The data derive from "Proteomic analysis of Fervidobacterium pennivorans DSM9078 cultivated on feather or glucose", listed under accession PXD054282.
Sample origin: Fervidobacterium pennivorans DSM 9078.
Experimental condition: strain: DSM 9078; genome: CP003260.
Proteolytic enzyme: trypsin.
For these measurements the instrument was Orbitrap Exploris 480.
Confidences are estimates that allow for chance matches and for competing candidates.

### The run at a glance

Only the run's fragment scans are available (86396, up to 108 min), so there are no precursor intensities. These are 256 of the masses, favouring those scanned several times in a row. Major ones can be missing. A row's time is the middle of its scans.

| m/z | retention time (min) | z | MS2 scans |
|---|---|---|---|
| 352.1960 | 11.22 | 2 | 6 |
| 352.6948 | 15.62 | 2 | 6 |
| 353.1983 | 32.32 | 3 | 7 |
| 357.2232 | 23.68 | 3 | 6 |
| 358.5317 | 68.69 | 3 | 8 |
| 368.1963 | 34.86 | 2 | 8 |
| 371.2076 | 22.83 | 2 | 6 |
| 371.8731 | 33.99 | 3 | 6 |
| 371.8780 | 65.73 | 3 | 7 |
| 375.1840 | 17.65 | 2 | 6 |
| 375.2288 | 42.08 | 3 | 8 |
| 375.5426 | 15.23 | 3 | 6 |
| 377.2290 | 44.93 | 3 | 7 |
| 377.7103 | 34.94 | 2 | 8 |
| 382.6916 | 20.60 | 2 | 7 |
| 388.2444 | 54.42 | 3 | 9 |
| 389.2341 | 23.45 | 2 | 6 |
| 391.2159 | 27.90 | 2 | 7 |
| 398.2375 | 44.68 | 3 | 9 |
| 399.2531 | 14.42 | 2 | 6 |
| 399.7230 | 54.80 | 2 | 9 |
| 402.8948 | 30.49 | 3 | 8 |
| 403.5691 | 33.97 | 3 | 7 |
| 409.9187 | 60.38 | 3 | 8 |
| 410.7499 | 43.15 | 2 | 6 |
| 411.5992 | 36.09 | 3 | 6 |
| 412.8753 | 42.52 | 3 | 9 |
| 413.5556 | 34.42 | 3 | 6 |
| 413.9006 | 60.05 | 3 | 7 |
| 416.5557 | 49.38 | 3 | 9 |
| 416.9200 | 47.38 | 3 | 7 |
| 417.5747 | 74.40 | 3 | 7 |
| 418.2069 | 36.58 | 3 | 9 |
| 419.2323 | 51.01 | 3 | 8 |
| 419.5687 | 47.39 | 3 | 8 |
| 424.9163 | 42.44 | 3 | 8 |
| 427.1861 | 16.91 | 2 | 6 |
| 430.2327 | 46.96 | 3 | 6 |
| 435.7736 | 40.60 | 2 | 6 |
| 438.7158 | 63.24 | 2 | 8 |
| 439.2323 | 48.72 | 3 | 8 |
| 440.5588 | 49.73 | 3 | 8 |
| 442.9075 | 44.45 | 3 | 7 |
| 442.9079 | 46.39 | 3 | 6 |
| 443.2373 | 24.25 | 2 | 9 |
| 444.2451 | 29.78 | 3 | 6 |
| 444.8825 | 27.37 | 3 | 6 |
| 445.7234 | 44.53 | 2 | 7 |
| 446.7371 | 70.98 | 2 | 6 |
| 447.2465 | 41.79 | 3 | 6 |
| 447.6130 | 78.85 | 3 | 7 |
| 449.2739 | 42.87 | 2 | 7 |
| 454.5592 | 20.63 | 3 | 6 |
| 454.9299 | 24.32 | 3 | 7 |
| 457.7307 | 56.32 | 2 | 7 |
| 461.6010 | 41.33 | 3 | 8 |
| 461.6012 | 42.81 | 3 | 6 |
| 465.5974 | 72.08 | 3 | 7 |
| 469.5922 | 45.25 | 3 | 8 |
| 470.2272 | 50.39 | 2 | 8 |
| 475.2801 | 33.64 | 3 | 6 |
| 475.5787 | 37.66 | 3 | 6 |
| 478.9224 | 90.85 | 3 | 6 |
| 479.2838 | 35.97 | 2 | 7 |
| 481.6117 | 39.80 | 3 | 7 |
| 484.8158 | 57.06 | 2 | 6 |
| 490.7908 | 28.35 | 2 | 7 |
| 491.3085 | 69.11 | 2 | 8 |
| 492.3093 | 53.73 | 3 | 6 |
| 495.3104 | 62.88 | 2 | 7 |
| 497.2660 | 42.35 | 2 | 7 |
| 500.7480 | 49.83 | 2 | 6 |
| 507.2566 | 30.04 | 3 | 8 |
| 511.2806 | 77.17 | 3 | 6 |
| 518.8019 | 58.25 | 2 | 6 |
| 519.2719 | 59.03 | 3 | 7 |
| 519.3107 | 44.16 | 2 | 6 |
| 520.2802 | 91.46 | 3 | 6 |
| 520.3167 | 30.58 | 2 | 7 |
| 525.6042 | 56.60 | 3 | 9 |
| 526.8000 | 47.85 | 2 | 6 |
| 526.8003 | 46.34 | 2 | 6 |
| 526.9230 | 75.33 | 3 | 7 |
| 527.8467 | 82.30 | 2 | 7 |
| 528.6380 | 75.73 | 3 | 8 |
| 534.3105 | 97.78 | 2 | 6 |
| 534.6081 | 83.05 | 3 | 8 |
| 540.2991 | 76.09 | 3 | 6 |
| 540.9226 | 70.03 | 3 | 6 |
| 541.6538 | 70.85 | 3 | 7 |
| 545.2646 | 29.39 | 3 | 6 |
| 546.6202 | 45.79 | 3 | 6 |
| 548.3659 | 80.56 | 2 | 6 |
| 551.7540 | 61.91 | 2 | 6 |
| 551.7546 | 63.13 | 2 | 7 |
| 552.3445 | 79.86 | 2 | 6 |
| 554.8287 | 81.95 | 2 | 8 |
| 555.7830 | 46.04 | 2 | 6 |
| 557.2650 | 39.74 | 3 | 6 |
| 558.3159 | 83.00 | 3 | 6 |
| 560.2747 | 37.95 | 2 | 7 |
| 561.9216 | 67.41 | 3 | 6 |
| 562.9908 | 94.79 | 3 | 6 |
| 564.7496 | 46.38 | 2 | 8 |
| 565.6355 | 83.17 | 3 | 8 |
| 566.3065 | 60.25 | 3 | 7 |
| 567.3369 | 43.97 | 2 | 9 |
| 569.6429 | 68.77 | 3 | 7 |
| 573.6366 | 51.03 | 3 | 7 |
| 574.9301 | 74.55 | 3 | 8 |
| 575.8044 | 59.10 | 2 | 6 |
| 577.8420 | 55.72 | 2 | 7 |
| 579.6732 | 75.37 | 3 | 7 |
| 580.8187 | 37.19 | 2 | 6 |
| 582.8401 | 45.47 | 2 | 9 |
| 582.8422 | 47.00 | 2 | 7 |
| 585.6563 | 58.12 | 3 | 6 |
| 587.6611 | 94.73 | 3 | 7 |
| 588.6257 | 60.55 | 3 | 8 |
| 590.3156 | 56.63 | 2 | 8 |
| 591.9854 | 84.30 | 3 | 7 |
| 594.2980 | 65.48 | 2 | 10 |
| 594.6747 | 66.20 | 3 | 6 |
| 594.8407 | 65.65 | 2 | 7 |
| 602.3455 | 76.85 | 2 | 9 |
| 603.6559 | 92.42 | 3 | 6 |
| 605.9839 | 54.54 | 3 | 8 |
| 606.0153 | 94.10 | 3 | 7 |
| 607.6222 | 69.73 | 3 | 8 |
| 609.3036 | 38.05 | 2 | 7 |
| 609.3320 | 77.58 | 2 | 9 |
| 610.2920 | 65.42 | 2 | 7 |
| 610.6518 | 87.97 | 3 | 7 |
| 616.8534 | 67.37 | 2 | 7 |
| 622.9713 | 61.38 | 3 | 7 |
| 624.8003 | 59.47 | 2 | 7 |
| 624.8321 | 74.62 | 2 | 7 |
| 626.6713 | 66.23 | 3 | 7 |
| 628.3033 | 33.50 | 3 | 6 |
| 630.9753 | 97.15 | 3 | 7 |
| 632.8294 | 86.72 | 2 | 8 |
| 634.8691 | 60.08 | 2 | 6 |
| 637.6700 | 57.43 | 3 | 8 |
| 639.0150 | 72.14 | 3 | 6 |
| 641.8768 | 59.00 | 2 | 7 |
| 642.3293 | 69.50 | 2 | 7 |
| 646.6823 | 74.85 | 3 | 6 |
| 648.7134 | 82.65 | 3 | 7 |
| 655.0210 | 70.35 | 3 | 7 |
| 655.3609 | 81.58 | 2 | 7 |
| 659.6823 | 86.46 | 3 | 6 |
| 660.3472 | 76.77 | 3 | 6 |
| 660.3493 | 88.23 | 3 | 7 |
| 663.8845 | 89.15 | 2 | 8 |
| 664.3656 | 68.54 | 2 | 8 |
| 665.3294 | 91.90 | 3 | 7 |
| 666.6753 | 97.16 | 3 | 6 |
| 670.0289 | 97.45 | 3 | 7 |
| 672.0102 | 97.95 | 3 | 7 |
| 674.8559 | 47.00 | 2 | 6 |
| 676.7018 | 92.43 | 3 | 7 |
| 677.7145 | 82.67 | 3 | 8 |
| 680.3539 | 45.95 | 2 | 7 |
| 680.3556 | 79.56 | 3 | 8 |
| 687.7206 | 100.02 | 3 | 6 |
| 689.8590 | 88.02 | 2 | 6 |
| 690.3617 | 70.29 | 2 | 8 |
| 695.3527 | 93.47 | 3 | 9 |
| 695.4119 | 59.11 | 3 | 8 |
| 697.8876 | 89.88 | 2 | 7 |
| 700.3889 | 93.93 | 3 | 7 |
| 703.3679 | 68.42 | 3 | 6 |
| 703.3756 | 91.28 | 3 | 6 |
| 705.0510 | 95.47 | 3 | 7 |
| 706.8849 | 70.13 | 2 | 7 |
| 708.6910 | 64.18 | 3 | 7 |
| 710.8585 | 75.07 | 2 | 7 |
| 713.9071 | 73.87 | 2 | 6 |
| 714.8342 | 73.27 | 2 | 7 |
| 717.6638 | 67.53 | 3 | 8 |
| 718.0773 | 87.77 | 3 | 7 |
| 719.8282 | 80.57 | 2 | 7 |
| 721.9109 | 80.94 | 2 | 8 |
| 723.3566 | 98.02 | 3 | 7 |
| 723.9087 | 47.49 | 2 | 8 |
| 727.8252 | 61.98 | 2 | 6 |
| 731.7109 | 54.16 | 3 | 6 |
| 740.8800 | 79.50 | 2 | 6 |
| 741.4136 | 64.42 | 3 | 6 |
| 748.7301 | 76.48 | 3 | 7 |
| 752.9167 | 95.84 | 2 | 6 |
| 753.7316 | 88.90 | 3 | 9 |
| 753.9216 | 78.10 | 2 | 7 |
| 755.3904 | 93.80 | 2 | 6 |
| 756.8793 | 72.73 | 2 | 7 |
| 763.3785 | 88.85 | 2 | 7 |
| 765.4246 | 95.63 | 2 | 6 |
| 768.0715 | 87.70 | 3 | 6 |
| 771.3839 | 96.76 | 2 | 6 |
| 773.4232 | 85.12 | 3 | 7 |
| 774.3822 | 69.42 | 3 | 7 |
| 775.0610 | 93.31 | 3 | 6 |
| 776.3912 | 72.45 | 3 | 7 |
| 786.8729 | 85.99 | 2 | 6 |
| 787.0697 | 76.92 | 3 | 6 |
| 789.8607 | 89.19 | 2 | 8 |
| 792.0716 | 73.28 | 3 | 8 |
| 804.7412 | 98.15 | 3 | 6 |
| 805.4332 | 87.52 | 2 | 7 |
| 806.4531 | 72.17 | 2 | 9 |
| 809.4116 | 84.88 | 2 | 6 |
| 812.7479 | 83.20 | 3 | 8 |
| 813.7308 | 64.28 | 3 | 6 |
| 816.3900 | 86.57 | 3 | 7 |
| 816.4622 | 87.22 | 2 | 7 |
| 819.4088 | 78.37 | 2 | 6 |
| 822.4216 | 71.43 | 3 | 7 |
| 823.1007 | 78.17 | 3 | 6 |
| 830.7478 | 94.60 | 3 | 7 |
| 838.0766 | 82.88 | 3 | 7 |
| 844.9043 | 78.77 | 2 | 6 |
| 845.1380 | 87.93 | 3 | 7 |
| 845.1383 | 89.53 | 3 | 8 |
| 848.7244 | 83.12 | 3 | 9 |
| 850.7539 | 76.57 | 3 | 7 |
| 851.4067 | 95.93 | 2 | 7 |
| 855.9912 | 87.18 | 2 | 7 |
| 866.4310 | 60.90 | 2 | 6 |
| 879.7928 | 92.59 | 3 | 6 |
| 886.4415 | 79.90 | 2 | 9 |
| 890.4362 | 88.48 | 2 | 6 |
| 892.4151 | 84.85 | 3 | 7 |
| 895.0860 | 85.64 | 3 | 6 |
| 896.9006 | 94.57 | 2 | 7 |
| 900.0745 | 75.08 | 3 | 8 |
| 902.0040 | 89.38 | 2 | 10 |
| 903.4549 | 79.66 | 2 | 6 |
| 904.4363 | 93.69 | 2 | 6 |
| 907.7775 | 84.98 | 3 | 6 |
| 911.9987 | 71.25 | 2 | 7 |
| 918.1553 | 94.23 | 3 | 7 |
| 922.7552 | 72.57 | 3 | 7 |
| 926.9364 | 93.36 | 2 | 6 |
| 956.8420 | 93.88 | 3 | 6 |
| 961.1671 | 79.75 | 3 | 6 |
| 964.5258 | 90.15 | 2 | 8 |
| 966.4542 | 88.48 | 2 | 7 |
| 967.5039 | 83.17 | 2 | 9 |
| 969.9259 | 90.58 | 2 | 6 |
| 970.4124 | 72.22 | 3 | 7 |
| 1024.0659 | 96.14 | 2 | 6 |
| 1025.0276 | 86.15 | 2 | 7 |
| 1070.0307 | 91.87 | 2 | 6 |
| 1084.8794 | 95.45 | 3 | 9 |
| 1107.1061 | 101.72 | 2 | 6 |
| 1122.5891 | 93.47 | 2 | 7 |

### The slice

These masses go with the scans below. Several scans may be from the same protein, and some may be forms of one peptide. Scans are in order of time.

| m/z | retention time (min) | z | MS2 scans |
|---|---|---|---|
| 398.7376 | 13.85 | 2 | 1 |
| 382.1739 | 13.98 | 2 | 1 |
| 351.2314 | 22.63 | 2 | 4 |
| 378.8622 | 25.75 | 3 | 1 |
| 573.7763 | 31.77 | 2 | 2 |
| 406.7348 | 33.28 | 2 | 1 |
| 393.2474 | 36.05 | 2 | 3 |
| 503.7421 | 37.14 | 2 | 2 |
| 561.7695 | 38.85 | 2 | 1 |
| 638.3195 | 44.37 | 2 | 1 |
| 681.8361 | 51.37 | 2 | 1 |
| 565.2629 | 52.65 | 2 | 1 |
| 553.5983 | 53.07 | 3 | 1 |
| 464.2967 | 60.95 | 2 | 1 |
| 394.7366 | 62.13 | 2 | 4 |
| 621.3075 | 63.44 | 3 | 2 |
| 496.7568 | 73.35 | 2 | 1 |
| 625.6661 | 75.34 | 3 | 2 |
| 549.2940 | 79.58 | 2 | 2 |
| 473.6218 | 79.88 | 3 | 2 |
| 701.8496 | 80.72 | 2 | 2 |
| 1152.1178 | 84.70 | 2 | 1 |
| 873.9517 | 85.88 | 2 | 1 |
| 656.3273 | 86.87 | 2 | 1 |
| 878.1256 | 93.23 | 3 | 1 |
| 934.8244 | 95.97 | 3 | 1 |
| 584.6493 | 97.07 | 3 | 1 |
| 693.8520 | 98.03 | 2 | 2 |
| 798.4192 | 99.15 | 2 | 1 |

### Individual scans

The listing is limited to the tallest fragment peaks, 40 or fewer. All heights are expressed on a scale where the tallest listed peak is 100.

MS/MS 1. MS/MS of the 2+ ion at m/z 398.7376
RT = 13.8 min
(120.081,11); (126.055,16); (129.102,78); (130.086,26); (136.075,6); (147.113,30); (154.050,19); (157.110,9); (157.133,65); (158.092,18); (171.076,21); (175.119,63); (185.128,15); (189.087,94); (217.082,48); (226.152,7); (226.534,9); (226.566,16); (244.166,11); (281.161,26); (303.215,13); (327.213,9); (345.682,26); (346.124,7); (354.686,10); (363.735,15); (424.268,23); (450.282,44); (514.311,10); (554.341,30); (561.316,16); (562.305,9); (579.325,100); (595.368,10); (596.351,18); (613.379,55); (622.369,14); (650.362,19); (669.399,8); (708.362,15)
Annotated peaks: {"147.113": "y1 +K", "424.268": "b4", "650.362": "b6 +PE", "129.102": "y1-H2O", "130.086": "y1-NH3", "622.369": "a6"}
Sequence: RPIGPEK
Estimated confidence: 90%
Source protein: Acetyltransferase (Ferpe_1240, H9UCT5)

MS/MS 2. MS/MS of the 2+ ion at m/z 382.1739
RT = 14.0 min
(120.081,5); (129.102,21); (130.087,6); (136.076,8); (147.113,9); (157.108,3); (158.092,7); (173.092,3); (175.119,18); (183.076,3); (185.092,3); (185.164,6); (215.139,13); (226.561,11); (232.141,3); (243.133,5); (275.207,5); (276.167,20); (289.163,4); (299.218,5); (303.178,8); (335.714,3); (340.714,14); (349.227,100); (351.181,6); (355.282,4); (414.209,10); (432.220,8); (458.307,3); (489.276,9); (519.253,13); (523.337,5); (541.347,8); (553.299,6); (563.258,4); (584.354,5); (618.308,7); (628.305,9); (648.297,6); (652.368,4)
Annotated peaks: {"175.119": "y1 +R", "232.141": "y2 +G", "303.178": "y3 +A", "432.220": "y4 +E", "563.258": "y5 +M", "157.108": "y1-H2O", "158.092": "y1-NH3", "414.209": "y4-H2O", "183.076": "b2-H2O", "173.092": "a2"}
Sequence: EAMEAGR
Estimated confidence: 99%
Source protein: Micrococcal nuclease-like nuclease (Ferpe_1689, H9UE04)

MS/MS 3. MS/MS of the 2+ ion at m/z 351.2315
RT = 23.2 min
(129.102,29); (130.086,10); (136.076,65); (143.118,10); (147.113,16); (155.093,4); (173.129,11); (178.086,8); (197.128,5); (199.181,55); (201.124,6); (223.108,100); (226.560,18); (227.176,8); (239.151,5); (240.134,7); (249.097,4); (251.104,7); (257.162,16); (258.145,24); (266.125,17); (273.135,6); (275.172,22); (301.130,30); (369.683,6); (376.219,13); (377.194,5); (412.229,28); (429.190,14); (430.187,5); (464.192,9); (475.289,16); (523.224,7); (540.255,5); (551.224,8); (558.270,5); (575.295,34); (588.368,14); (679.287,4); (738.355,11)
Annotated peaks: {"147.113": "y1 +K", "275.172": "y3 +GA", "376.219": "y4 +T", "475.289": "y5 +V", "588.368": "y6 +L", "227.176": "b2 +IL", "129.102": "y1-H2O", "130.086": "y1-NH3", "201.124": "y2-NH3", "257.162": "y3-H2O", "258.145": "y3-NH3", "199.181": "a2"}
Sequence: ILVTGAK
Estimated confidence: 95%
Source protein: WxcM-like protein,NAD dependent epimerase/dehydratase family protein (Ferpe_0105, H9U9S4)

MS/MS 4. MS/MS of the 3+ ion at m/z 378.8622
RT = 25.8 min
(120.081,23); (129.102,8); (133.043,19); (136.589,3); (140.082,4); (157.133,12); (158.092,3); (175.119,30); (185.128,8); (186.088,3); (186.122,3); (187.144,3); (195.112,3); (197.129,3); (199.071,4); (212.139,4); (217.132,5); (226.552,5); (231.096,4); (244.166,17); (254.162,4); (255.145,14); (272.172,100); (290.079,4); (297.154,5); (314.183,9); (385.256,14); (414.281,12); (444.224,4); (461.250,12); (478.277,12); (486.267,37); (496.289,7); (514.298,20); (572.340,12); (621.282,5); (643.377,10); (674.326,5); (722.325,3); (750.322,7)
Annotated peaks: {"175.119": "y1 +R", "272.172": "y2 +P", "136.589": "y2++", "385.256": "y3 +I", "514.298": "y4 +E", "674.326": "y5 +C[+57.0215]", "186.122": "b2 +KG", "314.183": "b3 +Q", "461.250": "b4 +F", "621.282": "b5 +C[+57.0215]", "750.322": "b6 +E", "158.092": "y1-NH3", "254.162": "y2-H2O", "255.145": "y2-NH3", "496.289": "y4-H2O", "297.154": "b3-NH3", "444.224": "b4-NH3", "722.325": "a6", "186.088": "internal GQ", "290.079": "internal C[+57.0215]E", "120.081": "immonium F", "133.043": "immonium C(cam)"}
Sequence: KGQFC[+57.0215]EIPR
Estimated confidence: 99%
Source protein: WxcM-like protein,NAD dependent epimerase/dehydratase family protein (Ferpe_0105, H9U9S4)

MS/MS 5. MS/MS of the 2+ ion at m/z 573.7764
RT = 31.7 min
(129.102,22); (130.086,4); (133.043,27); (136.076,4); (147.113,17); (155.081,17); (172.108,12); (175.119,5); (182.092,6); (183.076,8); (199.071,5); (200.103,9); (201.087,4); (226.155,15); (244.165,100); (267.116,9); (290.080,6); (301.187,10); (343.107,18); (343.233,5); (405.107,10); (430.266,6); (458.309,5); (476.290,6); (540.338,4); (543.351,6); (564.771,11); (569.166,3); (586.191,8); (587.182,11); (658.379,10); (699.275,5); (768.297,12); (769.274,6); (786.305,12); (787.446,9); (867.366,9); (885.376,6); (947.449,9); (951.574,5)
Annotated peaks: {"147.113": "y1 +K", "244.165": "y2 +P", "343.233": "y3 +V", "430.266": "y4 +S", "543.351": "y5 +L", "658.379": "y6 +D", "947.449": "y8 +C[+57.0215]E", "200.103": "b2 +QA", "129.102": "y1-H2O", "130.086": "y1-NH3", "226.155": "y2-H2O", "182.092": "b2-H2O", "183.076": "b2-NH3", "343.107": "b3-NH3", "586.191": "b5-H2O", "587.182": "b5-NH3", "699.275": "b6-H2O", "786.305": "b7-H2O", "885.376": "b8-H2O", "172.108": "a2", "564.771": "parent-H2O++", "290.080": "internal C[+57.0215]E", "405.107": "internal C[+57.0215]ED", "133.043": "immonium C(cam)"}
Sequence: QAC[+57.0215]EDLSVPK
Estimated confidence: 99%
Source protein: WxcM-like protein,NAD dependent epimerase/dehydratase family protein (Ferpe_0105, H9U9S4)

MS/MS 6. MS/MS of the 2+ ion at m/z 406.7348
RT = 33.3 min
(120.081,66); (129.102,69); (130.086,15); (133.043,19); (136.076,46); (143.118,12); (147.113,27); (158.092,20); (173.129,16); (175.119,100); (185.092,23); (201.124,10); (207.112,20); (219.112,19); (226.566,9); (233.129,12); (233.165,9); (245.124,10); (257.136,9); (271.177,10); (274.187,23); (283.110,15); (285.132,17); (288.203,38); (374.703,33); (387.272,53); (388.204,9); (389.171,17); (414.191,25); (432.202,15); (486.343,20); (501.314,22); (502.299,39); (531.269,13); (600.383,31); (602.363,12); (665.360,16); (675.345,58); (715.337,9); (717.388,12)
Annotated peaks: {"175.119": "y1 +R", "288.203": "y2 +L", "387.272": "y3 +V", "486.343": "y4 +V", "600.383": "y5 +N", "158.092": "y1-NH3", "271.177": "y2-NH3", "185.092": "a2"}
Sequence: DPNVVLR
Estimated confidence: 99%
Source protein: WxcM-like protein,NAD dependent epimerase/dehydratase family protein (Ferpe_0105, H9U9S4)

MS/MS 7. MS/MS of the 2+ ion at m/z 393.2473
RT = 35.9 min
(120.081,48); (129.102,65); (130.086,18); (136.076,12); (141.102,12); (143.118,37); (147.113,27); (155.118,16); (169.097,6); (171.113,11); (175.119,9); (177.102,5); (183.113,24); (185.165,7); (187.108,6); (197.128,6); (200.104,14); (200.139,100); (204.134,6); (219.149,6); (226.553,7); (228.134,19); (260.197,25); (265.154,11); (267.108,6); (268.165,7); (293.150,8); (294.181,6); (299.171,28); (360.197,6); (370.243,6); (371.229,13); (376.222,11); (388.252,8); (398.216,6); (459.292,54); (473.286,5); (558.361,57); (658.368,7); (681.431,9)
Annotated peaks: {"147.113": "y1 +K", "260.197": "y2 +L", "388.252": "y3 +Q", "459.292": "y4 +A", "558.361": "y5 +V", "228.134": "b2 +NL", "129.102": "y1-H2O", "130.086": "y1-NH3", "370.243": "y3-H2O", "371.229": "y3-NH3", "200.139": "a2", "143.118": "internal VA-CO", "171.113": "internal VA", "200.104": "internal AQ", "299.171": "internal VAQ"}
Sequence: NLVAQLK
Estimated confidence: 99%
Source protein: WxcM-like protein,NAD dependent epimerase/dehydratase family protein (Ferpe_0105, H9U9S4)

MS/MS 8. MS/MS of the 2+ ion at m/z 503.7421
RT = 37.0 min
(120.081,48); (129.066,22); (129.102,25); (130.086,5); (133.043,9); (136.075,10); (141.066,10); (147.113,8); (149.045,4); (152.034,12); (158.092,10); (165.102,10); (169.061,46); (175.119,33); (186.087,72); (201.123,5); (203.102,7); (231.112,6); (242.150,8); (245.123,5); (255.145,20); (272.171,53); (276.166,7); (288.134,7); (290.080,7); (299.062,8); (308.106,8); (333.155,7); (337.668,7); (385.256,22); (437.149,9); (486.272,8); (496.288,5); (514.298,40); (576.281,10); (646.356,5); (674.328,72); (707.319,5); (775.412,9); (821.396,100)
Against scan 4, this peptide measures about 128.10 Da lighter. The peaks in common include scan 4's y1, y2, y3, y4 and y5. Moved by the same mass: that scan's b3 to 186.087 (b2 here), b4 to 333.155 (b3 here).
Annotated peaks: {"175.119": "y1 +R", "272.171": "y2 +P", "385.256": "y3 +I", "514.298": "y4 +E", "674.328": "y5 +C[+57.0215]", "337.668": "y5++", "821.396": "y6 +F", "186.087": "b2 +GQ", "333.155": "b3 +F", "255.145": "y2-NH3", "496.288": "y4-H2O", "169.061": "b2-NH3", "158.092": "a2", "290.080": "internal C[+57.0215]E", "308.106": "internal FC[+57.0215]", "437.149": "internal FC[+57.0215]E", "120.081": "immonium F", "133.043": "immonium C(cam)"}
Sequence: GQFC[+57.0215]EIPR
Estimated confidence: 99%
Source protein: WxcM-like protein,NAD dependent epimerase/dehydratase family protein (Ferpe_0105, H9U9S4)

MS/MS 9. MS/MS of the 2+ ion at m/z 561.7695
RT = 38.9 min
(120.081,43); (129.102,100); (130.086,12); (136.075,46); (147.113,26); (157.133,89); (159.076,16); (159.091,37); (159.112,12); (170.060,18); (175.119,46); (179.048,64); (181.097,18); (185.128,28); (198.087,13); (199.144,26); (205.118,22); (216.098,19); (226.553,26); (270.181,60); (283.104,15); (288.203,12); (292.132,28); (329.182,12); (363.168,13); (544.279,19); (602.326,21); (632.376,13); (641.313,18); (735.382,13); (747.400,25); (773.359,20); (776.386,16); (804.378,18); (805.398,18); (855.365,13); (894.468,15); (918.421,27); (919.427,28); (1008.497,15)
Annotated peaks: {"205.118": "y2 +SV", "641.313": "b5", "804.378": "b6 +Y", "918.421": "b7 +N", "919.427": "y8-NH3", "776.386": "a6", "136.075": "immonium Y", "159.091": "immonium W"}
Sequence: WSRPNYNSV
Estimated confidence: 65%
Alternatives: anything else (prob. 35%)
Source protein: WxcM-like protein,NAD dependent epimerase/dehydratase family protein (Ferpe_0105, H9U9S4), if the peptide is right

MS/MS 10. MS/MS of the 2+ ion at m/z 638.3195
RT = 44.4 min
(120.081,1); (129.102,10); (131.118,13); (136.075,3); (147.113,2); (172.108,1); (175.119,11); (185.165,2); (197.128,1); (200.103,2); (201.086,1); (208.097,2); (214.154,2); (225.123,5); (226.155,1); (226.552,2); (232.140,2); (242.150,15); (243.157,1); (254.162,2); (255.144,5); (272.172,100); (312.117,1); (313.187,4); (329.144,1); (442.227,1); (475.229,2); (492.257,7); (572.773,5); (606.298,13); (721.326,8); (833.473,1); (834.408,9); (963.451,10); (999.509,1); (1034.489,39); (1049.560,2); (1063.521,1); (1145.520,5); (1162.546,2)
Annotated peaks: {"175.119": "y1 +R", "232.140": "y2 +G", "492.257": "y4 +PY", "606.298": "y5 +N", "721.326": "y6 +D", "834.408": "y7 +L", "963.451": "y8 +E", "1034.489": "y9 +A", "1162.546": "y10 +Q", "242.150": "b2 +IQ", "313.187": "b3 +A", "442.227": "b4 +E", "475.229": "y4-NH3", "1145.520": "y10-NH3", "572.773": "y10-H2O++", "225.123": "b2-NH3", "214.154": "a2", "172.108": "internal QA-CO", "200.103": "internal QA", "201.086": "internal AE", "329.144": "internal QAE", "136.075": "immonium Y"}
Sequence: IQAELDNPYGR
Estimated confidence: 99%
Source protein: WxcM-like protein,NAD dependent epimerase/dehydratase family protein (Ferpe_0105, H9U9S4)

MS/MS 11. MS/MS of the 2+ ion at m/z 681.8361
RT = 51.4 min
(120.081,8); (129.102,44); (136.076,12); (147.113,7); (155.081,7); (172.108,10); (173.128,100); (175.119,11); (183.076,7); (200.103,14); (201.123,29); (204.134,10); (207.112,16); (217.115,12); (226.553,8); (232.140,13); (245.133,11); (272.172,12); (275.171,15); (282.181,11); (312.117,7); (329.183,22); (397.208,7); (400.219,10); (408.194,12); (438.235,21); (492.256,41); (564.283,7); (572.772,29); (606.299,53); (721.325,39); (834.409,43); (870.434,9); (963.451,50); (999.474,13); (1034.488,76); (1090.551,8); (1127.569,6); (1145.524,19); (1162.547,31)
Relative to scan 10, the neutral mass is about 87.03 Da heavier. Shared peaks include that scan's y2, y4, y5, y6, y7, y8, y9 and y10. Moved by the same mass: scan 10's b2 to 329.183 (b3 here), b3 to 400.219 (b4 here).
Annotated peaks: {"175.119": "y1 +R", "232.140": "y2 +G", "492.256": "y4 +PY", "606.299": "y5 +N", "721.325": "y6 +D", "834.409": "y7 +L", "963.451": "y8 +E", "1034.488": "y9 +A", "1162.547": "y10 +Q", "201.123": "b2 +SI", "329.183": "b3 +Q", "400.219": "b4 +A", "1145.524": "y10-NH3", "572.772": "y10-H2O++", "173.128": "a2", "172.108": "internal QA-CO", "200.103": "internal QA", "136.076": "immonium Y"}
Sequence: SIQAELDNPYGR
Estimated confidence: 99%
Source protein: WxcM-like protein,NAD dependent epimerase/dehydratase family protein (Ferpe_0105, H9U9S4)

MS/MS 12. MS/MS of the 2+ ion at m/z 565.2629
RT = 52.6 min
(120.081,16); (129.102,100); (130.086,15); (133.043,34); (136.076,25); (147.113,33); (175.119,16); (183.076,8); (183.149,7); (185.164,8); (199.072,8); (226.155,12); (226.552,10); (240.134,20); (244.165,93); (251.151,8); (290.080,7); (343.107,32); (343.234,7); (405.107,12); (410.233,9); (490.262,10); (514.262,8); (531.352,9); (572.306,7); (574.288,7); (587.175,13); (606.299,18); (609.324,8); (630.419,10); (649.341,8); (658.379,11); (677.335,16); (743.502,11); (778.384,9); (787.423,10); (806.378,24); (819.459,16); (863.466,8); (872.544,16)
Relative to scan 5, the neutral mass is about 17.03 Da lighter. The peaks in common include scan 5's y1, y2, y3 and y6. Moved by the same mass: that scan's b2 to 183.076.
Annotated peaks: {"147.113": "y1 +K", "244.165": "y2 +P", "343.234": "y3 +V", "658.379": "y6 +DLS", "787.423": "y7 +E", "183.076": "b2 +[-17.0265]-QA", "343.107": "b3 +C[+57.0215]", "587.175": "b5 +ED", "129.102": "y1-H2O", "130.086": "y1-NH3", "226.155": "y2-H2O", "405.107": "internal C[+57.0215]ED", "133.043": "immonium C(cam)"}
Sequence: [-17.0265]-QAC[+57.0215]EDLSVPK
Estimated confidence: 99%
Source protein: WxcM-like protein,NAD dependent epimerase/dehydratase family protein (Ferpe_0105, H9U9S4)

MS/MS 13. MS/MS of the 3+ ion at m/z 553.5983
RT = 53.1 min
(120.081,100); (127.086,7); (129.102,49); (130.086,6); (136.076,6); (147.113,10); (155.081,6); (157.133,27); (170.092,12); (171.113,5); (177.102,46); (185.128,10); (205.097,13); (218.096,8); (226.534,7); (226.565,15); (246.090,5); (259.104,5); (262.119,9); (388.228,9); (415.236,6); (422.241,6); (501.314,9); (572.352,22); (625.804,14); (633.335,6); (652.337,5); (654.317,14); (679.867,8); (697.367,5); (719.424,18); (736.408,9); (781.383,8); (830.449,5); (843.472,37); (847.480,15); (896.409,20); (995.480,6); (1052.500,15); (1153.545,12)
Annotated peaks: {"147.113": "y1 +K", "652.337": "y5", "781.383": "y6 +E", "896.409": "y7 +D", "995.480": "y8 +V", "1052.500": "y9 +G", "1153.545": "y10 +T", "625.804": "y11++ +P", "654.317": "y12++ +G", "205.097": "b2 +GF", "129.102": "y1-H2O", "130.086": "y1-NH3", "177.102": "a2", "127.086": "internal GP-CO", "155.081": "internal GP", "120.081": "immonium F", "136.076": "immonium Y"}
Sequence: GFFGPTGVDEEYRGK
Estimated confidence: 99%
Source protein: Acetyltransferase (Ferpe_1240, H9UCT5)

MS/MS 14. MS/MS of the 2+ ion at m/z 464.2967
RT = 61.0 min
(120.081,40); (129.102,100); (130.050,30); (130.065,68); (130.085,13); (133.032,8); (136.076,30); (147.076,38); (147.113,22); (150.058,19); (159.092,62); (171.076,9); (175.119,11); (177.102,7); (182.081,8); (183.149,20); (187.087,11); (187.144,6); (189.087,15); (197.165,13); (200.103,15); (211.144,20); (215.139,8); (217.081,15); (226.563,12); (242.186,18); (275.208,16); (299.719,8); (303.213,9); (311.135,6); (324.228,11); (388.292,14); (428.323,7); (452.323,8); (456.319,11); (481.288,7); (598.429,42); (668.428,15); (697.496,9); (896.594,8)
Annotated peaks: {"147.076": "y1 +Q", "242.186": "b2 +KL", "668.428": "b6", "130.050": "y1-NH3"}
Sequence: KLIEALIQ
Estimated confidence: 60%
Alternatives: anything else (prob. 40%)
Source protein: WxcM-like protein,NAD dependent epimerase/dehydratase family protein (Ferpe_0105, H9U9S4), if the peptide is right

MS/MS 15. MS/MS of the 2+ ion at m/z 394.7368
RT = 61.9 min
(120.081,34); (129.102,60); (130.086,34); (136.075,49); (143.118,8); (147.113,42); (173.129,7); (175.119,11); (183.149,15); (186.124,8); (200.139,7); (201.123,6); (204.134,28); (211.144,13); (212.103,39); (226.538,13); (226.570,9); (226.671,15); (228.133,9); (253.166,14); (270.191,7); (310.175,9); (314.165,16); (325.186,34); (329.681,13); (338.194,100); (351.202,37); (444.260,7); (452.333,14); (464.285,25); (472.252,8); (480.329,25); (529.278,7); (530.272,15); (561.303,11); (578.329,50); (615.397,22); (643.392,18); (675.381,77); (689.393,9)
Annotated peaks: {"147.113": "y1 +K", "204.134": "y2 +G", "351.202": "y3 +F", "464.285": "y4 +L", "578.329": "y5 +N", "675.381": "y6 +P", "338.194": "y6++", "211.144": "b2 +LP", "325.186": "b3 +N", "129.102": "y1-H2O", "130.086": "y1-NH3", "186.124": "y2-H2O", "561.303": "y5-NH3", "329.681": "y6-NH3++", "183.149": "a2", "200.139": "internal NL-CO", "212.103": "internal PN", "228.133": "internal NL", "472.252": "internal PNLF", "529.278": "internal PNLFG", "120.081": "immonium F"}
Sequence: LPNLFGK
Estimated confidence: 99%
Source protein: WxcM-like protein,NAD dependent epimerase/dehydratase family protein (Ferpe_0105, H9U9S4)

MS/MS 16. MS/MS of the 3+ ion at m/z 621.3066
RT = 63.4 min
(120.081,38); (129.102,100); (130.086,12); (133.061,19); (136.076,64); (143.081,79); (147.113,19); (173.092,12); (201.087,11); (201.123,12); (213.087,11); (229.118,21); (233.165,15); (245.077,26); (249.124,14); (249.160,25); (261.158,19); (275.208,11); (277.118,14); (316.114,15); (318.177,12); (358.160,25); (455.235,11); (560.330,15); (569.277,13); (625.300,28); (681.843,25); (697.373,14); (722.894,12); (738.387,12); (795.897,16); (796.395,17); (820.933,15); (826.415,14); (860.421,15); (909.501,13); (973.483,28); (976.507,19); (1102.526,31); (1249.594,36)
Annotated peaks: {"147.113": "y1 +K", "261.158": "y2 +N", "318.177": "y3 +G", "455.235": "y4 +H", "569.277": "y5 +N", "697.373": "y6 +K", "826.415": "y7 +E", "973.483": "y8 +F", "1102.526": "y9 +E", "1249.594": "y10 +F", "625.300": "y10++", "681.843": "y11++ +L", "738.387": "y12++ +L", "795.897": "y13++ +D", "860.421": "y14++ +E", "143.081": "b2 +AA", "129.102": "y1-H2O", "130.086": "y1-NH3", "173.092": "internal AE-CO", "201.087": "internal AE", "201.123": "internal DL-CO", "229.118": "internal DL", "245.077": "internal ED", "249.124": "internal FE-CO", "277.118": "internal FE", "316.114": "internal AED", "358.160": "internal EDL", "120.081": "immonium F", "796.395": "y13++ isotope"}
Sequence: AAEDLLFEFEKNHGNK
Estimated confidence: 99%
Source protein: WxcM-like protein,NAD dependent epimerase/dehydratase family protein (Ferpe_0105, H9U9S4)

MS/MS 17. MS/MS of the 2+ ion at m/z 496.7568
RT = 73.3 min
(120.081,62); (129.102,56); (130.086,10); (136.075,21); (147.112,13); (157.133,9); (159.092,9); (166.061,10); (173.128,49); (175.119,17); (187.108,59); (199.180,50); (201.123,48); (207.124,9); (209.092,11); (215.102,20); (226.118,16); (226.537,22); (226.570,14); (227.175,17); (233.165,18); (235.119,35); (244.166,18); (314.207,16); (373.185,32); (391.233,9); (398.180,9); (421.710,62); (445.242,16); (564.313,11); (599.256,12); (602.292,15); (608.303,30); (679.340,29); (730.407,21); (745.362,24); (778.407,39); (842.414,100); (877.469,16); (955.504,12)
Annotated peaks: {"175.119": "y1 +R", "564.313": "y4 +EFI", "679.340": "y5 +D", "778.407": "y6 +V", "877.469": "y7 +V", "215.102": "b2 +DV", "187.108": "a2", "120.081": "immonium F"}
Sequence: DVVDEFIR
Estimated confidence: 99%
Source protein: WxcM-like protein,NAD dependent epimerase/dehydratase family protein (Ferpe_0105, H9U9S4)

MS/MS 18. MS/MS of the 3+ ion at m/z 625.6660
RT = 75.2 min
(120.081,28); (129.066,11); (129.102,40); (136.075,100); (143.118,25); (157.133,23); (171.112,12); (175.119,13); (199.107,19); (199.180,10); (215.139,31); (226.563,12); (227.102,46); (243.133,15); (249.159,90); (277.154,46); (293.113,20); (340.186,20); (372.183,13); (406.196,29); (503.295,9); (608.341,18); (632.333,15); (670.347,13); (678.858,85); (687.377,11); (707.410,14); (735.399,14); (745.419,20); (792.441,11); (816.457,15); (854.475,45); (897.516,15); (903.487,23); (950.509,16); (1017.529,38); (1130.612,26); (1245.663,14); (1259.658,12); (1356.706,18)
Annotated peaks: {"503.295": "y4", "632.333": "y5 +E", "745.419": "y6 +L", "816.457": "y7 +A", "903.487": "y8 +S", "1017.529": "y9 +N", "1130.612": "y10 +L", "1259.658": "y11 +E", "1356.706": "y12 +P", "678.858": "y12++", "735.399": "y13++ +L", "277.154": "b2 +LY", "406.196": "b3 +E", "129.102": "y1-H2O", "670.347": "y12-NH3++", "249.159": "a2", "199.107": "internal PE-CO", "215.139": "internal EL-CO", "227.102": "internal PE", "243.133": "internal EL", "293.113": "internal YE", "340.186": "internal ELP", "136.075": "immonium Y"}
Sequence: LYELPELNSALEEARK
Estimated confidence: 99%
Source protein: Acetyltransferase (Ferpe_1240, H9UCT5)

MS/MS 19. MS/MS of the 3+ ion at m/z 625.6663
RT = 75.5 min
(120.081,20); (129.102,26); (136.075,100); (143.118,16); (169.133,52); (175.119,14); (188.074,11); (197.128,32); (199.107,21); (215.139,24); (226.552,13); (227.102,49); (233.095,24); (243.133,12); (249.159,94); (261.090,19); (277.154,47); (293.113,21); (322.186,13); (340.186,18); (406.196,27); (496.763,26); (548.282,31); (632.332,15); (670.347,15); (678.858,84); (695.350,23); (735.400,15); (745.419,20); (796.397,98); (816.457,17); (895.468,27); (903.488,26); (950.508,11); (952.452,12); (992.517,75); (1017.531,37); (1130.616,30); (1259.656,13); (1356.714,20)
The same precursor as scan 18 and at about the same time. Shared peaks include scan 18's y7, y8, y9, y10, y11, y12, y12++ and y13++.
Annotated peaks: {"632.332": "y5", "745.419": "y6 +L", "816.457": "y7 +A", "903.488": "y8 +S", "1017.531": "y9 +N", "1130.616": "y10 +L", "1259.656": "y11 +E", "1356.714": "y12 +P", "678.858": "y12++", "735.400": "y13++ +L", "277.154": "b2 +LY", "406.196": "b3 +E", "129.102": "y1-H2O", "670.347": "y12-NH3++", "249.159": "a2", "199.107": "internal PE-CO", "215.139": "internal EL-CO", "227.102": "internal PE", "243.133": "internal EL", "293.113": "internal YE", "340.186": "internal ELP", "136.075": "immonium Y"}
Sequence: LYELPELNSALEEARK
Estimated confidence: 99%
Source protein: Acetyltransferase (Ferpe_1240, H9UCT5)

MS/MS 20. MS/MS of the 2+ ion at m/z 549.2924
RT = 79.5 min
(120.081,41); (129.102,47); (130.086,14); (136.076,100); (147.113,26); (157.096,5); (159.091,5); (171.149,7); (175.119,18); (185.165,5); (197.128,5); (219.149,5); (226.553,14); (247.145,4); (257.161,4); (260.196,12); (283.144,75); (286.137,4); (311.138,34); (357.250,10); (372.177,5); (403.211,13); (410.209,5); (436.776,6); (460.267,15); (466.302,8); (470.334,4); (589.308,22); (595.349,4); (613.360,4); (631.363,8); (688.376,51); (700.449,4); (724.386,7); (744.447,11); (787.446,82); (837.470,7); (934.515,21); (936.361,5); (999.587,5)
Annotated peaks: {"175.119": "y1 +R", "460.267": "y3 +WV", "589.308": "y4 +E", "688.376": "y5 +V", "787.446": "y6 +V", "934.515": "y7 +F", "311.138": "b2 +YF", "410.209": "b3 +V", "257.161": "y2-NH3", "283.144": "a2", "219.149": "internal FV-CO", "247.145": "internal FV", "120.081": "immonium F", "136.076": "immonium Y", "159.091": "immonium W"}
Sequence: YFVVEWVR
Estimated confidence: 99%
Source protein: Acetyltransferase (Ferpe_1240, H9UCT5)

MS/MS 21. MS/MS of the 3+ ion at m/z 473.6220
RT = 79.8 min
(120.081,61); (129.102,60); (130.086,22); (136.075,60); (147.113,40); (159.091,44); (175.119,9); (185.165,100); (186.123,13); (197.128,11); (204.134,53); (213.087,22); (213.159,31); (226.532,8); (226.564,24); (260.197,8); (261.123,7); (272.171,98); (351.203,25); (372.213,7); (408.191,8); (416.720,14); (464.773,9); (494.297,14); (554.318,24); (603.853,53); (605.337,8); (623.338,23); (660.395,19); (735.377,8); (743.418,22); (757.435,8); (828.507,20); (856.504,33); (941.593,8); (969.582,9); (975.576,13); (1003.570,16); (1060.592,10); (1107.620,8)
Against scan 15, the neutral mass is about 630.39 Da heavier. Recurring here: scan 15's y1, y2 and y3.
Annotated peaks: {"147.113": "y1 +K", "204.134": "y2 +G", "351.203": "y3 +F", "1107.620": "y9", "554.318": "y9++", "603.853": "y10++ +V", "660.395": "y11++ +L", "213.159": "b2 +VL", "129.102": "y1-H2O", "130.086": "y1-NH3", "186.123": "y2-H2O", "185.165": "a2", "120.081": "immonium F", "136.075": "immonium Y"}
Sequence: VLVYRLPNLFGK
Estimated confidence: 99%
Source protein: WxcM-like protein,NAD dependent epimerase/dehydratase family protein (Ferpe_0105, H9U9S4)

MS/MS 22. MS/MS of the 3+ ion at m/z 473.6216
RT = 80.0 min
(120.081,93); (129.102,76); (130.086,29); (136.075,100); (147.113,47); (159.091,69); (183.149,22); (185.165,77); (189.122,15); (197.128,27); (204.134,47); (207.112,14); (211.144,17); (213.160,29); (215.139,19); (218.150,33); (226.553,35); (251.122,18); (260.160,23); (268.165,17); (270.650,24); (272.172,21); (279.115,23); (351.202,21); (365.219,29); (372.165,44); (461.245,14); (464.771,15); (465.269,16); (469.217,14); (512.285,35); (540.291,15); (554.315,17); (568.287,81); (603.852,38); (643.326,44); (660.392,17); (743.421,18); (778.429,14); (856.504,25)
Same precursor as scan 21 and at about the same time. The peaks in common include that scan's b2, y1, y2, y3, y9++, y10++ and y11++.
Annotated peaks: {"147.113": "y1 +K", "204.134": "y2 +G", "351.202": "y3 +F", "554.315": "y9++", "603.852": "y10++ +V", "660.392": "y11++ +L", "213.160": "b2 +VL", "129.102": "y1-H2O", "130.086": "y1-NH3", "185.165": "a2", "120.081": "immonium F", "136.075": "immonium Y"}
Sequence: VLVYRLPNLFGK
Estimated confidence: 99%
Source protein: WxcM-like protein,NAD dependent epimerase/dehydratase family protein (Ferpe_0105, H9U9S4)

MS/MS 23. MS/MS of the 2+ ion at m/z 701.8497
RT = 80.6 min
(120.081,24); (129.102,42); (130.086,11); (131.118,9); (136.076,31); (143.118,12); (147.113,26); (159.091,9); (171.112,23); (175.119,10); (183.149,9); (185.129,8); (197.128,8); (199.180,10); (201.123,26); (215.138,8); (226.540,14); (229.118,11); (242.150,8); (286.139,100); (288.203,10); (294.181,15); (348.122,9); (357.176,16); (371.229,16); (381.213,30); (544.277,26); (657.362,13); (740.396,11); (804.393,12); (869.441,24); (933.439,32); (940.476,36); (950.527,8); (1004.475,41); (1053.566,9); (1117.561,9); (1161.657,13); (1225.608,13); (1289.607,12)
Annotated peaks: {"147.113": "y1 +K", "294.181": "y2 +F", "381.213": "y3 +S", "544.277": "y4 +Y", "657.362": "y5 +I", "804.393": "y6 +M[+15.9949]", "933.439": "y7 +E", "1004.475": "y8 +A", "1117.561": "y9 +L", "1289.607": "y11 +GD", "171.112": "b2 +LG", "286.139": "b3 +D", "129.102": "y1-H2O", "130.086": "y1-NH3", "740.396": "y6-CH4SO", "869.441": "y7-CH4SO", "940.476": "y8-CH4SO", "1053.566": "y9-CH4SO", "1225.608": "y11-CH4SO", "143.118": "a2", "185.129": "internal LA", "201.123": "internal DL-CO", "229.118": "internal DL", "348.122": "internal AEM[+15.9949]", "357.176": "internal GDLA", "120.081": "immonium F", "136.076": "immonium Y"}
Sequence: LGDLAEM[+15.9949]IYSFK
Estimated confidence: 99%
Source protein: WxcM-like protein,NAD dependent epimerase/dehydratase family protein (Ferpe_0105, H9U9S4)

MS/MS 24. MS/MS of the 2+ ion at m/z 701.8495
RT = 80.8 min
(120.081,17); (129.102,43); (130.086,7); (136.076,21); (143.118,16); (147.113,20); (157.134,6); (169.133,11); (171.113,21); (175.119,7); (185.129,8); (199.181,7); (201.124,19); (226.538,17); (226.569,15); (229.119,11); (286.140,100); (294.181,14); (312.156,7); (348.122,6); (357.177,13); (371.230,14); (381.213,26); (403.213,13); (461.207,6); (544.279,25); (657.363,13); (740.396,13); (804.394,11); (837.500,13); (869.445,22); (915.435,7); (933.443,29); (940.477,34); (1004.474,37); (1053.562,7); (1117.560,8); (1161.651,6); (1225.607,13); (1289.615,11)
Same precursor as scan 23 and at about the same time. The peaks in common include scan 23's y3, y4, y5, y6, y7, y8, y9 and y11.
Annotated peaks: {"147.113": "y1 +K", "294.181": "y2 +F", "381.213": "y3 +S", "544.279": "y4 +Y", "657.363": "y5 +I", "804.394": "y6 +M[+15.9949]", "933.443": "y7 +E", "1004.474": "y8 +A", "1117.560": "y9 +L", "1289.615": "y11 +GD", "171.113": "b2 +LG", "286.140": "b3 +D", "129.102": "y1-H2O", "130.086": "y1-NH3", "740.396": "y6-CH4SO", "869.445": "y7-CH4SO", "915.435": "y7-H2O", "940.477": "y8-CH4SO", "1053.562": "y9-CH4SO", "1225.607": "y11-CH4SO", "143.118": "a2", "157.134": "internal LA-CO", "185.129": "internal LA", "201.124": "internal DL-CO", "229.119": "internal DL", "348.122": "internal AEM[+15.9949]", "357.177": "internal GDLA", "461.207": "internal LAEM[+15.9949]", "120.081": "immonium F", "136.076": "immonium Y"}
Sequence: LGDLAEM[+15.9949]IYSFK
Estimated confidence: 99%
Source protein: WxcM-like protein,NAD dependent epimerase/dehydratase family protein (Ferpe_0105, H9U9S4)

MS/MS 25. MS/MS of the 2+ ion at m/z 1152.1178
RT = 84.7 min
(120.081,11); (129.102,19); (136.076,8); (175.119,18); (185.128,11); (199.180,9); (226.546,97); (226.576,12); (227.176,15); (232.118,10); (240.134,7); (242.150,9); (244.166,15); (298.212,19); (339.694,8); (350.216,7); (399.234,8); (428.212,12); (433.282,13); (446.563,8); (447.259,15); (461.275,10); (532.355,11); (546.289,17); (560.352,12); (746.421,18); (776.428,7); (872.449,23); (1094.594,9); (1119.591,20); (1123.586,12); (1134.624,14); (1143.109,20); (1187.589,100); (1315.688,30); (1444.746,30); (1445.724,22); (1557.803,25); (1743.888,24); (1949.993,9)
Annotated peaks: {"175.119": "y1 +R", "546.289": "y4 +EEI", "1187.589": "y10", "1315.688": "y11 +K", "1557.803": "y13 +LE", "1743.888": "y14 +W", "872.449": "y14++", "227.176": "b2 +LL", "298.212": "b3 +A", "461.275": "b4 +Y", "746.421": "b6 +VW", "399.234": "y3-H2O", "199.180": "a2", "433.282": "a4", "1143.109": "parent-H2O++", "185.128": "internal LA", "242.150": "internal QI", "447.259": "internal LAYV", "136.076": "immonium Y"}
Sequence: LLAYVWLEKPSQITDEEIR
Estimated confidence: 99%
Source protein: Micrococcal nuclease-like nuclease (Ferpe_1689, H9UE04)

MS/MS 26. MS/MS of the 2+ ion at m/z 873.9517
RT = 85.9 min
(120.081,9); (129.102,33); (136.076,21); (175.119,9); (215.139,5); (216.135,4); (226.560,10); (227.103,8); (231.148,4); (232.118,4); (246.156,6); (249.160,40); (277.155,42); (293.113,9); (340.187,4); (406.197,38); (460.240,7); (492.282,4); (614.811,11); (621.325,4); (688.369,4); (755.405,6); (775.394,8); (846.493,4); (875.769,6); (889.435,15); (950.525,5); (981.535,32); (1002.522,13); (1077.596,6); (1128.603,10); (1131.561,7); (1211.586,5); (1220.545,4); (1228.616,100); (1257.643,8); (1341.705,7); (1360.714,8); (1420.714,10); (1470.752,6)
Against scan 18, the neutral mass is about 128.09 Da lighter. The peaks in common include that scan's b2 and b3. Shifted by that mass: scan 18's y8 to 775.394 (y7 here), y9 to 889.435 (y8 here), y10 to 1002.522 (y9 here), y11 to 1131.561 (y10 here), y12 to 1228.616 (y11 here).
Annotated peaks: {"175.119": "y1 +R", "246.156": "y2 +A", "775.394": "y7", "889.435": "y8 +N", "1002.522": "y9 +L", "1131.561": "y10 +E", "1228.616": "y11 +P", "614.811": "y11++", "1341.705": "y12 +L", "1470.752": "y13 +E", "277.155": "b2 +LY", "406.197": "b3 +E", "1211.586": "y11-NH3", "249.160": "a2", "227.103": "internal PE", "293.113": "internal YE", "340.187": "internal ELP", "136.076": "immonium Y"}
Sequence: LYELPELNSALEEAR
Estimated confidence: 99%
Source protein: Acetyltransferase (Ferpe_1240, H9UCT5)

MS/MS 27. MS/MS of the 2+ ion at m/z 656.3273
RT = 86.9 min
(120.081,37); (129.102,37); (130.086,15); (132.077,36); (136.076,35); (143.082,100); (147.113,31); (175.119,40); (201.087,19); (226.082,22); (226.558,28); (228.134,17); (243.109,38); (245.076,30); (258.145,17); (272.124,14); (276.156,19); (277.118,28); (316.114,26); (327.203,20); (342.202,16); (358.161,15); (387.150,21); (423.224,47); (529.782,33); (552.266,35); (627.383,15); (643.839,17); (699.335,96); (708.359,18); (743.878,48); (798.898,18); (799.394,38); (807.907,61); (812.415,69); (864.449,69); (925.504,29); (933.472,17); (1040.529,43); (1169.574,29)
Against scan 16, this peptide measures about 550.26 Da lighter. Recurring here: that scan's b2 and y1. Moved by the same mass: scan 16's y7 to 276.156 (y2 here), y8 to 423.224 (y3 here), y9 to 552.266 (y4 here), y10 to 699.335 (y5 here).
Annotated peaks: {"147.113": "y1 +K", "276.156": "y2 +E", "423.224": "y3 +F", "552.266": "y4 +E", "699.335": "y5 +F", "812.415": "y6 +L", "925.504": "y7 +L", "1040.529": "y8 +D", "1169.574": "y9 +E", "143.082": "b2 +AA", "272.124": "b3 +E", "387.150": "b4 +D", "129.102": "y1-H2O", "130.086": "y1-NH3", "258.145": "y2-H2O", "201.087": "internal AE", "245.076": "internal ED", "277.118": "internal FE", "316.114": "internal AED", "342.202": "internal DLL", "358.161": "internal EDL", "120.081": "immonium F"}
Sequence: AAEDLLFEFEK
Estimated confidence: 99%
Source protein: WxcM-like protein,NAD dependent epimerase/dehydratase family protein (Ferpe_0105, H9U9S4)

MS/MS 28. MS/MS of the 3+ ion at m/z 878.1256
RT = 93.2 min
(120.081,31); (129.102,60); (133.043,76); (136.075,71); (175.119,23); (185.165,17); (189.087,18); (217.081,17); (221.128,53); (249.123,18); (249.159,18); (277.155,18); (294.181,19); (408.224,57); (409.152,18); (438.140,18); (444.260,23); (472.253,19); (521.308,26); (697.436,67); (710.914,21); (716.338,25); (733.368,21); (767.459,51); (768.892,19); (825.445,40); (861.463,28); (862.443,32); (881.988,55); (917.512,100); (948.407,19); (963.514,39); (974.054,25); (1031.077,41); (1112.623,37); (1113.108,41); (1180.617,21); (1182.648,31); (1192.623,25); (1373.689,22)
Annotated peaks: {"175.119": "y1 +R", "697.436": "y6", "710.914": "y12++", "767.459": "y13++ +L", "881.988": "y15++ +ND", "917.512": "y16++ +A", "974.054": "y17++ +I", "1031.077": "y18++ +N", "1192.623": "y20++ +C[+57.0215]Y", "249.123": "b2 +TF", "409.152": "b3 +C[+57.0215]", "221.128": "a2", "120.081": "immonium F", "133.043": "immonium C(cam)", "136.075": "immonium Y"}
Sequence: TFC[+57.0215]YNIANDLPIEIRDPNVVLR
Estimated confidence: 90%
Source protein: WxcM-like protein,NAD dependent epimerase/dehydratase family protein (Ferpe_0105, H9U9S4)

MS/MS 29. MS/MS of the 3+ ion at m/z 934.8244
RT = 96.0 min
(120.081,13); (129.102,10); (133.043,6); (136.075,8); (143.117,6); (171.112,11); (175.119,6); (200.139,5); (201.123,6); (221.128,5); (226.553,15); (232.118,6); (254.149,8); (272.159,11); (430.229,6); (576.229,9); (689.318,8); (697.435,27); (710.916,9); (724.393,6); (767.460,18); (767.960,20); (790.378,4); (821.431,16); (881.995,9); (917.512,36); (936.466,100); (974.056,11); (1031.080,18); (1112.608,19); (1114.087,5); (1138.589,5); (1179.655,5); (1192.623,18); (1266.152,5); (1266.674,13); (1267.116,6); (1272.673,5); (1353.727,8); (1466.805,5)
Compared with scan 28, the neutral mass is about 170.10 Da heavier. Recurring here: scan 28's y6, y12++, y13++, y15++, y16++, y17++, y18++ and y20++.
Annotated peaks: {"175.119": "y1 +R", "697.435": "y6", "710.916": "y12++", "767.460": "y13++ +L", "881.995": "y15++ +ND", "917.512": "y16++ +A", "974.056": "y17++ +I", "1031.080": "y18++ +N", "1112.608": "y19++ +Y", "1192.623": "y20++ +C[+57.0215]", "1266.152": "y21++ +F", "171.112": "b2 +VA", "272.159": "b3 +T", "254.149": "b3-H2O", "143.117": "a2", "120.081": "immonium F", "133.043": "immonium C(cam)", "136.075": "immonium Y", "767.960": "y13++ isotope"}
Sequence: VATFC[+57.0215]YNIANDLPIEIRDPNVVLR
Estimated confidence: 99%
Source protein: WxcM-like protein,NAD dependent epimerase/dehydratase family protein (Ferpe_0105, H9U9S4)

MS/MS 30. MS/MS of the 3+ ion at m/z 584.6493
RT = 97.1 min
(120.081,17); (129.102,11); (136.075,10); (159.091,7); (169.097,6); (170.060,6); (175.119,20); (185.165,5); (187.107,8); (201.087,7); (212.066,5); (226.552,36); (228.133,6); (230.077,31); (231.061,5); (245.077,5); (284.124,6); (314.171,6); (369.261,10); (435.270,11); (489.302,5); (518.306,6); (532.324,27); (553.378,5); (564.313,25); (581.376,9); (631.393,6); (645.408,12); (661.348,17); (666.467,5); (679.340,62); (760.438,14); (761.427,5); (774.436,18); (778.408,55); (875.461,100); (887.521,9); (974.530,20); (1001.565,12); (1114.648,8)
Against scan 17, this peptide measures about 759.43 Da heavier. Shared peaks include that scan's y1, y4, y5 and y6. Moved by the same mass: that scan's b2 to 974.530 (b8 here).
Annotated peaks: {"175.119": "y1 +R", "435.270": "y3 +FI", "564.313": "y4 +E", "679.340": "y5 +D", "778.408": "y6 +V", "369.261": "b3 +RLV", "532.324": "b4 +Y", "645.408": "b5 +I", "760.438": "b6 +D", "875.461": "b7 +D", "974.530": "b8 +V", "231.061": "internal DD", "245.077": "internal DE", "314.171": "internal DVV", "120.081": "immonium F", "136.075": "immonium Y"}
Sequence: RLVYIDDVVDEFIR
Estimated confidence: 99%
Source protein: WxcM-like protein,NAD dependent epimerase/dehydratase family protein (Ferpe_0105, H9U9S4)

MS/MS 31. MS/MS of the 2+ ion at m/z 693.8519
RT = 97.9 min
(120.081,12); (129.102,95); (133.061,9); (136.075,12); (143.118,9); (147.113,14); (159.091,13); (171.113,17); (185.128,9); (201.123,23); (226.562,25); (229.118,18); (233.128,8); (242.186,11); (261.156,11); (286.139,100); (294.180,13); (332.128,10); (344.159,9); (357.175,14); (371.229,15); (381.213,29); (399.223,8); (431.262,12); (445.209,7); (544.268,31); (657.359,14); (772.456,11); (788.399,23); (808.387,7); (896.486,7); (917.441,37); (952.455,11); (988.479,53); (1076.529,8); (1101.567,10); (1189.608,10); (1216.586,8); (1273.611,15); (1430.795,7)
Against scan 24, the neutral mass is about 16.00 Da lighter. Recurring here: that scan's b2, b3, y1, y2, y3 and y5. Moved by the same mass: that scan's y6 to 788.399, y7 to 917.441, y8 to 988.479, y9 to 1101.567, y11 to 1273.611.
Annotated peaks: {"147.113": "y1 +K", "294.180": "y2 +F", "381.213": "y3 +S", "657.359": "y5 +IY", "788.399": "y6 +M", "917.441": "y7 +E", "988.479": "y8 +A", "1101.567": "y9 +L", "1216.586": "y10 +D", "1273.611": "y11 +G", "171.113": "b2 +LG", "286.139": "b3 +D", "399.223": "b4 +L", "129.102": "y1-H2O", "143.118": "a2", "371.229": "a4", "185.128": "internal LA", "201.123": "internal DL-CO", "229.118": "internal DL", "332.128": "internal AEM", "357.175": "internal GDLA", "445.209": "internal LAEM", "120.081": "immonium F", "136.075": "immonium Y"}
Sequence: LGDLAEMIYSFK
Estimated confidence: 99%
Source protein: WxcM-like protein,NAD dependent epimerase/dehydratase family protein (Ferpe_0105, H9U9S4)

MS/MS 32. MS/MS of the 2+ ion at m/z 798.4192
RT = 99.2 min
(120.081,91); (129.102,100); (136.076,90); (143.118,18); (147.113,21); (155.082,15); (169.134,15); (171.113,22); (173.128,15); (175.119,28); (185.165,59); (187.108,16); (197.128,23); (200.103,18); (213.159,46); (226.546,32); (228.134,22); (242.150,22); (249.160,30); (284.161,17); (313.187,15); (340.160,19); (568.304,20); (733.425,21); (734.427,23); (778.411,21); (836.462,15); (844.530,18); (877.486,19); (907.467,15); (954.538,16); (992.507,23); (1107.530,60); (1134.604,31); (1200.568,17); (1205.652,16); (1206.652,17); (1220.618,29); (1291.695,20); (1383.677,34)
Compared with scan 30, the neutral mass is about 156.10 Da lighter. The peaks in common include scan 30's y1 and y6. Moved by the same mass: that scan's b3 to 213.159 (b2 here).
Annotated peaks: {"175.119": "y1 +R", "778.411": "y6", "877.486": "y7 +V", "992.507": "y8 +D", "1107.530": "y9 +D", "1220.618": "y10 +I", "1383.677": "y11 +Y", "213.159": "b2 +LV", "185.165": "a2", "120.081": "immonium F", "136.076": "immonium Y"}
Sequence: LVYIDDVVDEFIR
Estimated confidence: 99%
Source protein: WxcM-like protein,NAD dependent epimerase/dehydratase family protein (Ferpe_0105, H9U9S4)

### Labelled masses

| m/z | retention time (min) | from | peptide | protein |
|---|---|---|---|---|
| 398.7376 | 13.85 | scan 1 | RPIGPEK | Acetyltransferase (H9UCT5) |
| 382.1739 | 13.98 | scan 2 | EAMEAGR | Micrococcal nuclease-like nuclease (H9UE04) |
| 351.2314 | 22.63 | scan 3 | ILVTGAK | WxcM-like protein,NAD dependent epimerase/dehydratase family protein (H9U9S4) |
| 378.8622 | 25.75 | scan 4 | KGQFC[+57.0215]EIPR | WxcM-like protein,NAD dependent epimerase/dehydratase family protein (H9U9S4) |
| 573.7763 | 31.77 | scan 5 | QAC[+57.0215]EDLSVPK | WxcM-like protein,NAD dependent epimerase/dehydratase family protein (H9U9S4) |
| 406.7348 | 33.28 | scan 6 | DPNVVLR | WxcM-like protein,NAD dependent epimerase/dehydratase family protein (H9U9S4) |
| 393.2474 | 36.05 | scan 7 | NLVAQLK | WxcM-like protein,NAD dependent epimerase/dehydratase family protein (H9U9S4) |
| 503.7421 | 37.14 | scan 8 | GQFC[+57.0215]EIPR | WxcM-like protein,NAD dependent epimerase/dehydratase family protein (H9U9S4) |
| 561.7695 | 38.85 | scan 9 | WSRPNYNSV (uncertain) | WxcM-like protein,NAD dependent epimerase/dehydratase family protein (H9U9S4), if the peptide is right |
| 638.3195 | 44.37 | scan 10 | IQAELDNPYGR | WxcM-like protein,NAD dependent epimerase/dehydratase family protein (H9U9S4) |
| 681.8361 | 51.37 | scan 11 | SIQAELDNPYGR | WxcM-like protein,NAD dependent epimerase/dehydratase family protein (H9U9S4) |
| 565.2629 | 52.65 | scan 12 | [-17.0265]-QAC[+57.0215]EDLSVPK | WxcM-like protein,NAD dependent epimerase/dehydratase family protein (H9U9S4) |
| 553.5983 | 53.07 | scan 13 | GFFGPTGVDEEYRGK | Acetyltransferase (H9UCT5) |
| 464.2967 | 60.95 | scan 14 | KLIEALIQ (uncertain) | WxcM-like protein,NAD dependent epimerase/dehydratase family protein (H9U9S4), if the peptide is right |
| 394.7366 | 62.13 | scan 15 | LPNLFGK | WxcM-like protein,NAD dependent epimerase/dehydratase family protein (H9U9S4) |
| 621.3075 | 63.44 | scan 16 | AAEDLLFEFEKNHGNK | WxcM-like protein,NAD dependent epimerase/dehydratase family protein (H9U9S4) |
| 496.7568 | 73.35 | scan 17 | DVVDEFIR | WxcM-like protein,NAD dependent epimerase/dehydratase family protein (H9U9S4) |
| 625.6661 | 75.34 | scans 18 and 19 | LYELPELNSALEEARK | Acetyltransferase (H9UCT5) |
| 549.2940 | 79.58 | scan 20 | YFVVEWVR | Acetyltransferase (H9UCT5) |
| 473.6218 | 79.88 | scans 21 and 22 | VLVYRLPNLFGK | WxcM-like protein,NAD dependent epimerase/dehydratase family protein (H9U9S4) |
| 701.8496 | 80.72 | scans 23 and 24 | LGDLAEM[+15.9949]IYSFK | WxcM-like protein,NAD dependent epimerase/dehydratase family protein (H9U9S4) |
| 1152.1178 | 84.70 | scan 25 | LLAYVWLEKPSQITDEEIR | Micrococcal nuclease-like nuclease (H9UE04) |
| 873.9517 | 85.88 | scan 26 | LYELPELNSALEEAR | Acetyltransferase (H9UCT5) |
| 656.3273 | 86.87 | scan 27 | AAEDLLFEFEK | WxcM-like protein,NAD dependent epimerase/dehydratase family protein (H9U9S4) |
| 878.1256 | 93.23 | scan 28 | TFC[+57.0215]YNIANDLPIEIRDPNVVLR | WxcM-like protein,NAD dependent epimerase/dehydratase family protein (H9U9S4) |
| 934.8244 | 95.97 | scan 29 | VATFC[+57.0215]YNIANDLPIEIRDPNVVLR | WxcM-like protein,NAD dependent epimerase/dehydratase family protein (H9U9S4) |
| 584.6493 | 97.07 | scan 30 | RLVYIDDVVDEFIR | WxcM-like protein,NAD dependent epimerase/dehydratase family protein (H9U9S4) |
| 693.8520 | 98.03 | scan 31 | LGDLAEMIYSFK | WxcM-like protein,NAD dependent epimerase/dehydratase family protein (H9U9S4) |
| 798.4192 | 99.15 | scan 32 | LVYIDDVVDEFIR | WxcM-like protein,NAD dependent epimerase/dehydratase family protein (H9U9S4) |

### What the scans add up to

- Scans 1, 13, 18, 19, 20 and 26: 5 peptides of Acetyltransferase (Ferpe_1240, H9UCT5). These scans cover residues 8-23, 30-44 and 89-103 of its 160 residues.
- Scans 2 and 25: 2 peptides of Micrococcal nuclease-like nuclease (Ferpe_1689, H9UE04). These scans cover residues 110-128 and 163-169 of its 184 residues.
- Scans 3, 4, 5, 6, 7, 8, 10, 11, 12, 15, 16, 17, 21, 22, 23, 24, 27, 28, 29, 30, 31 and 32: 18 peptides of WxcM-like protein,NAD dependent epimerase/dehydratase family protein (Ferpe_0105, H9U9S4). These scans cover residues 3-9, 15-21, 94-105, 109-136, 146-182, 191-199 and 205-226 of its 369 residues. Scans 9 and 14 may belong here too.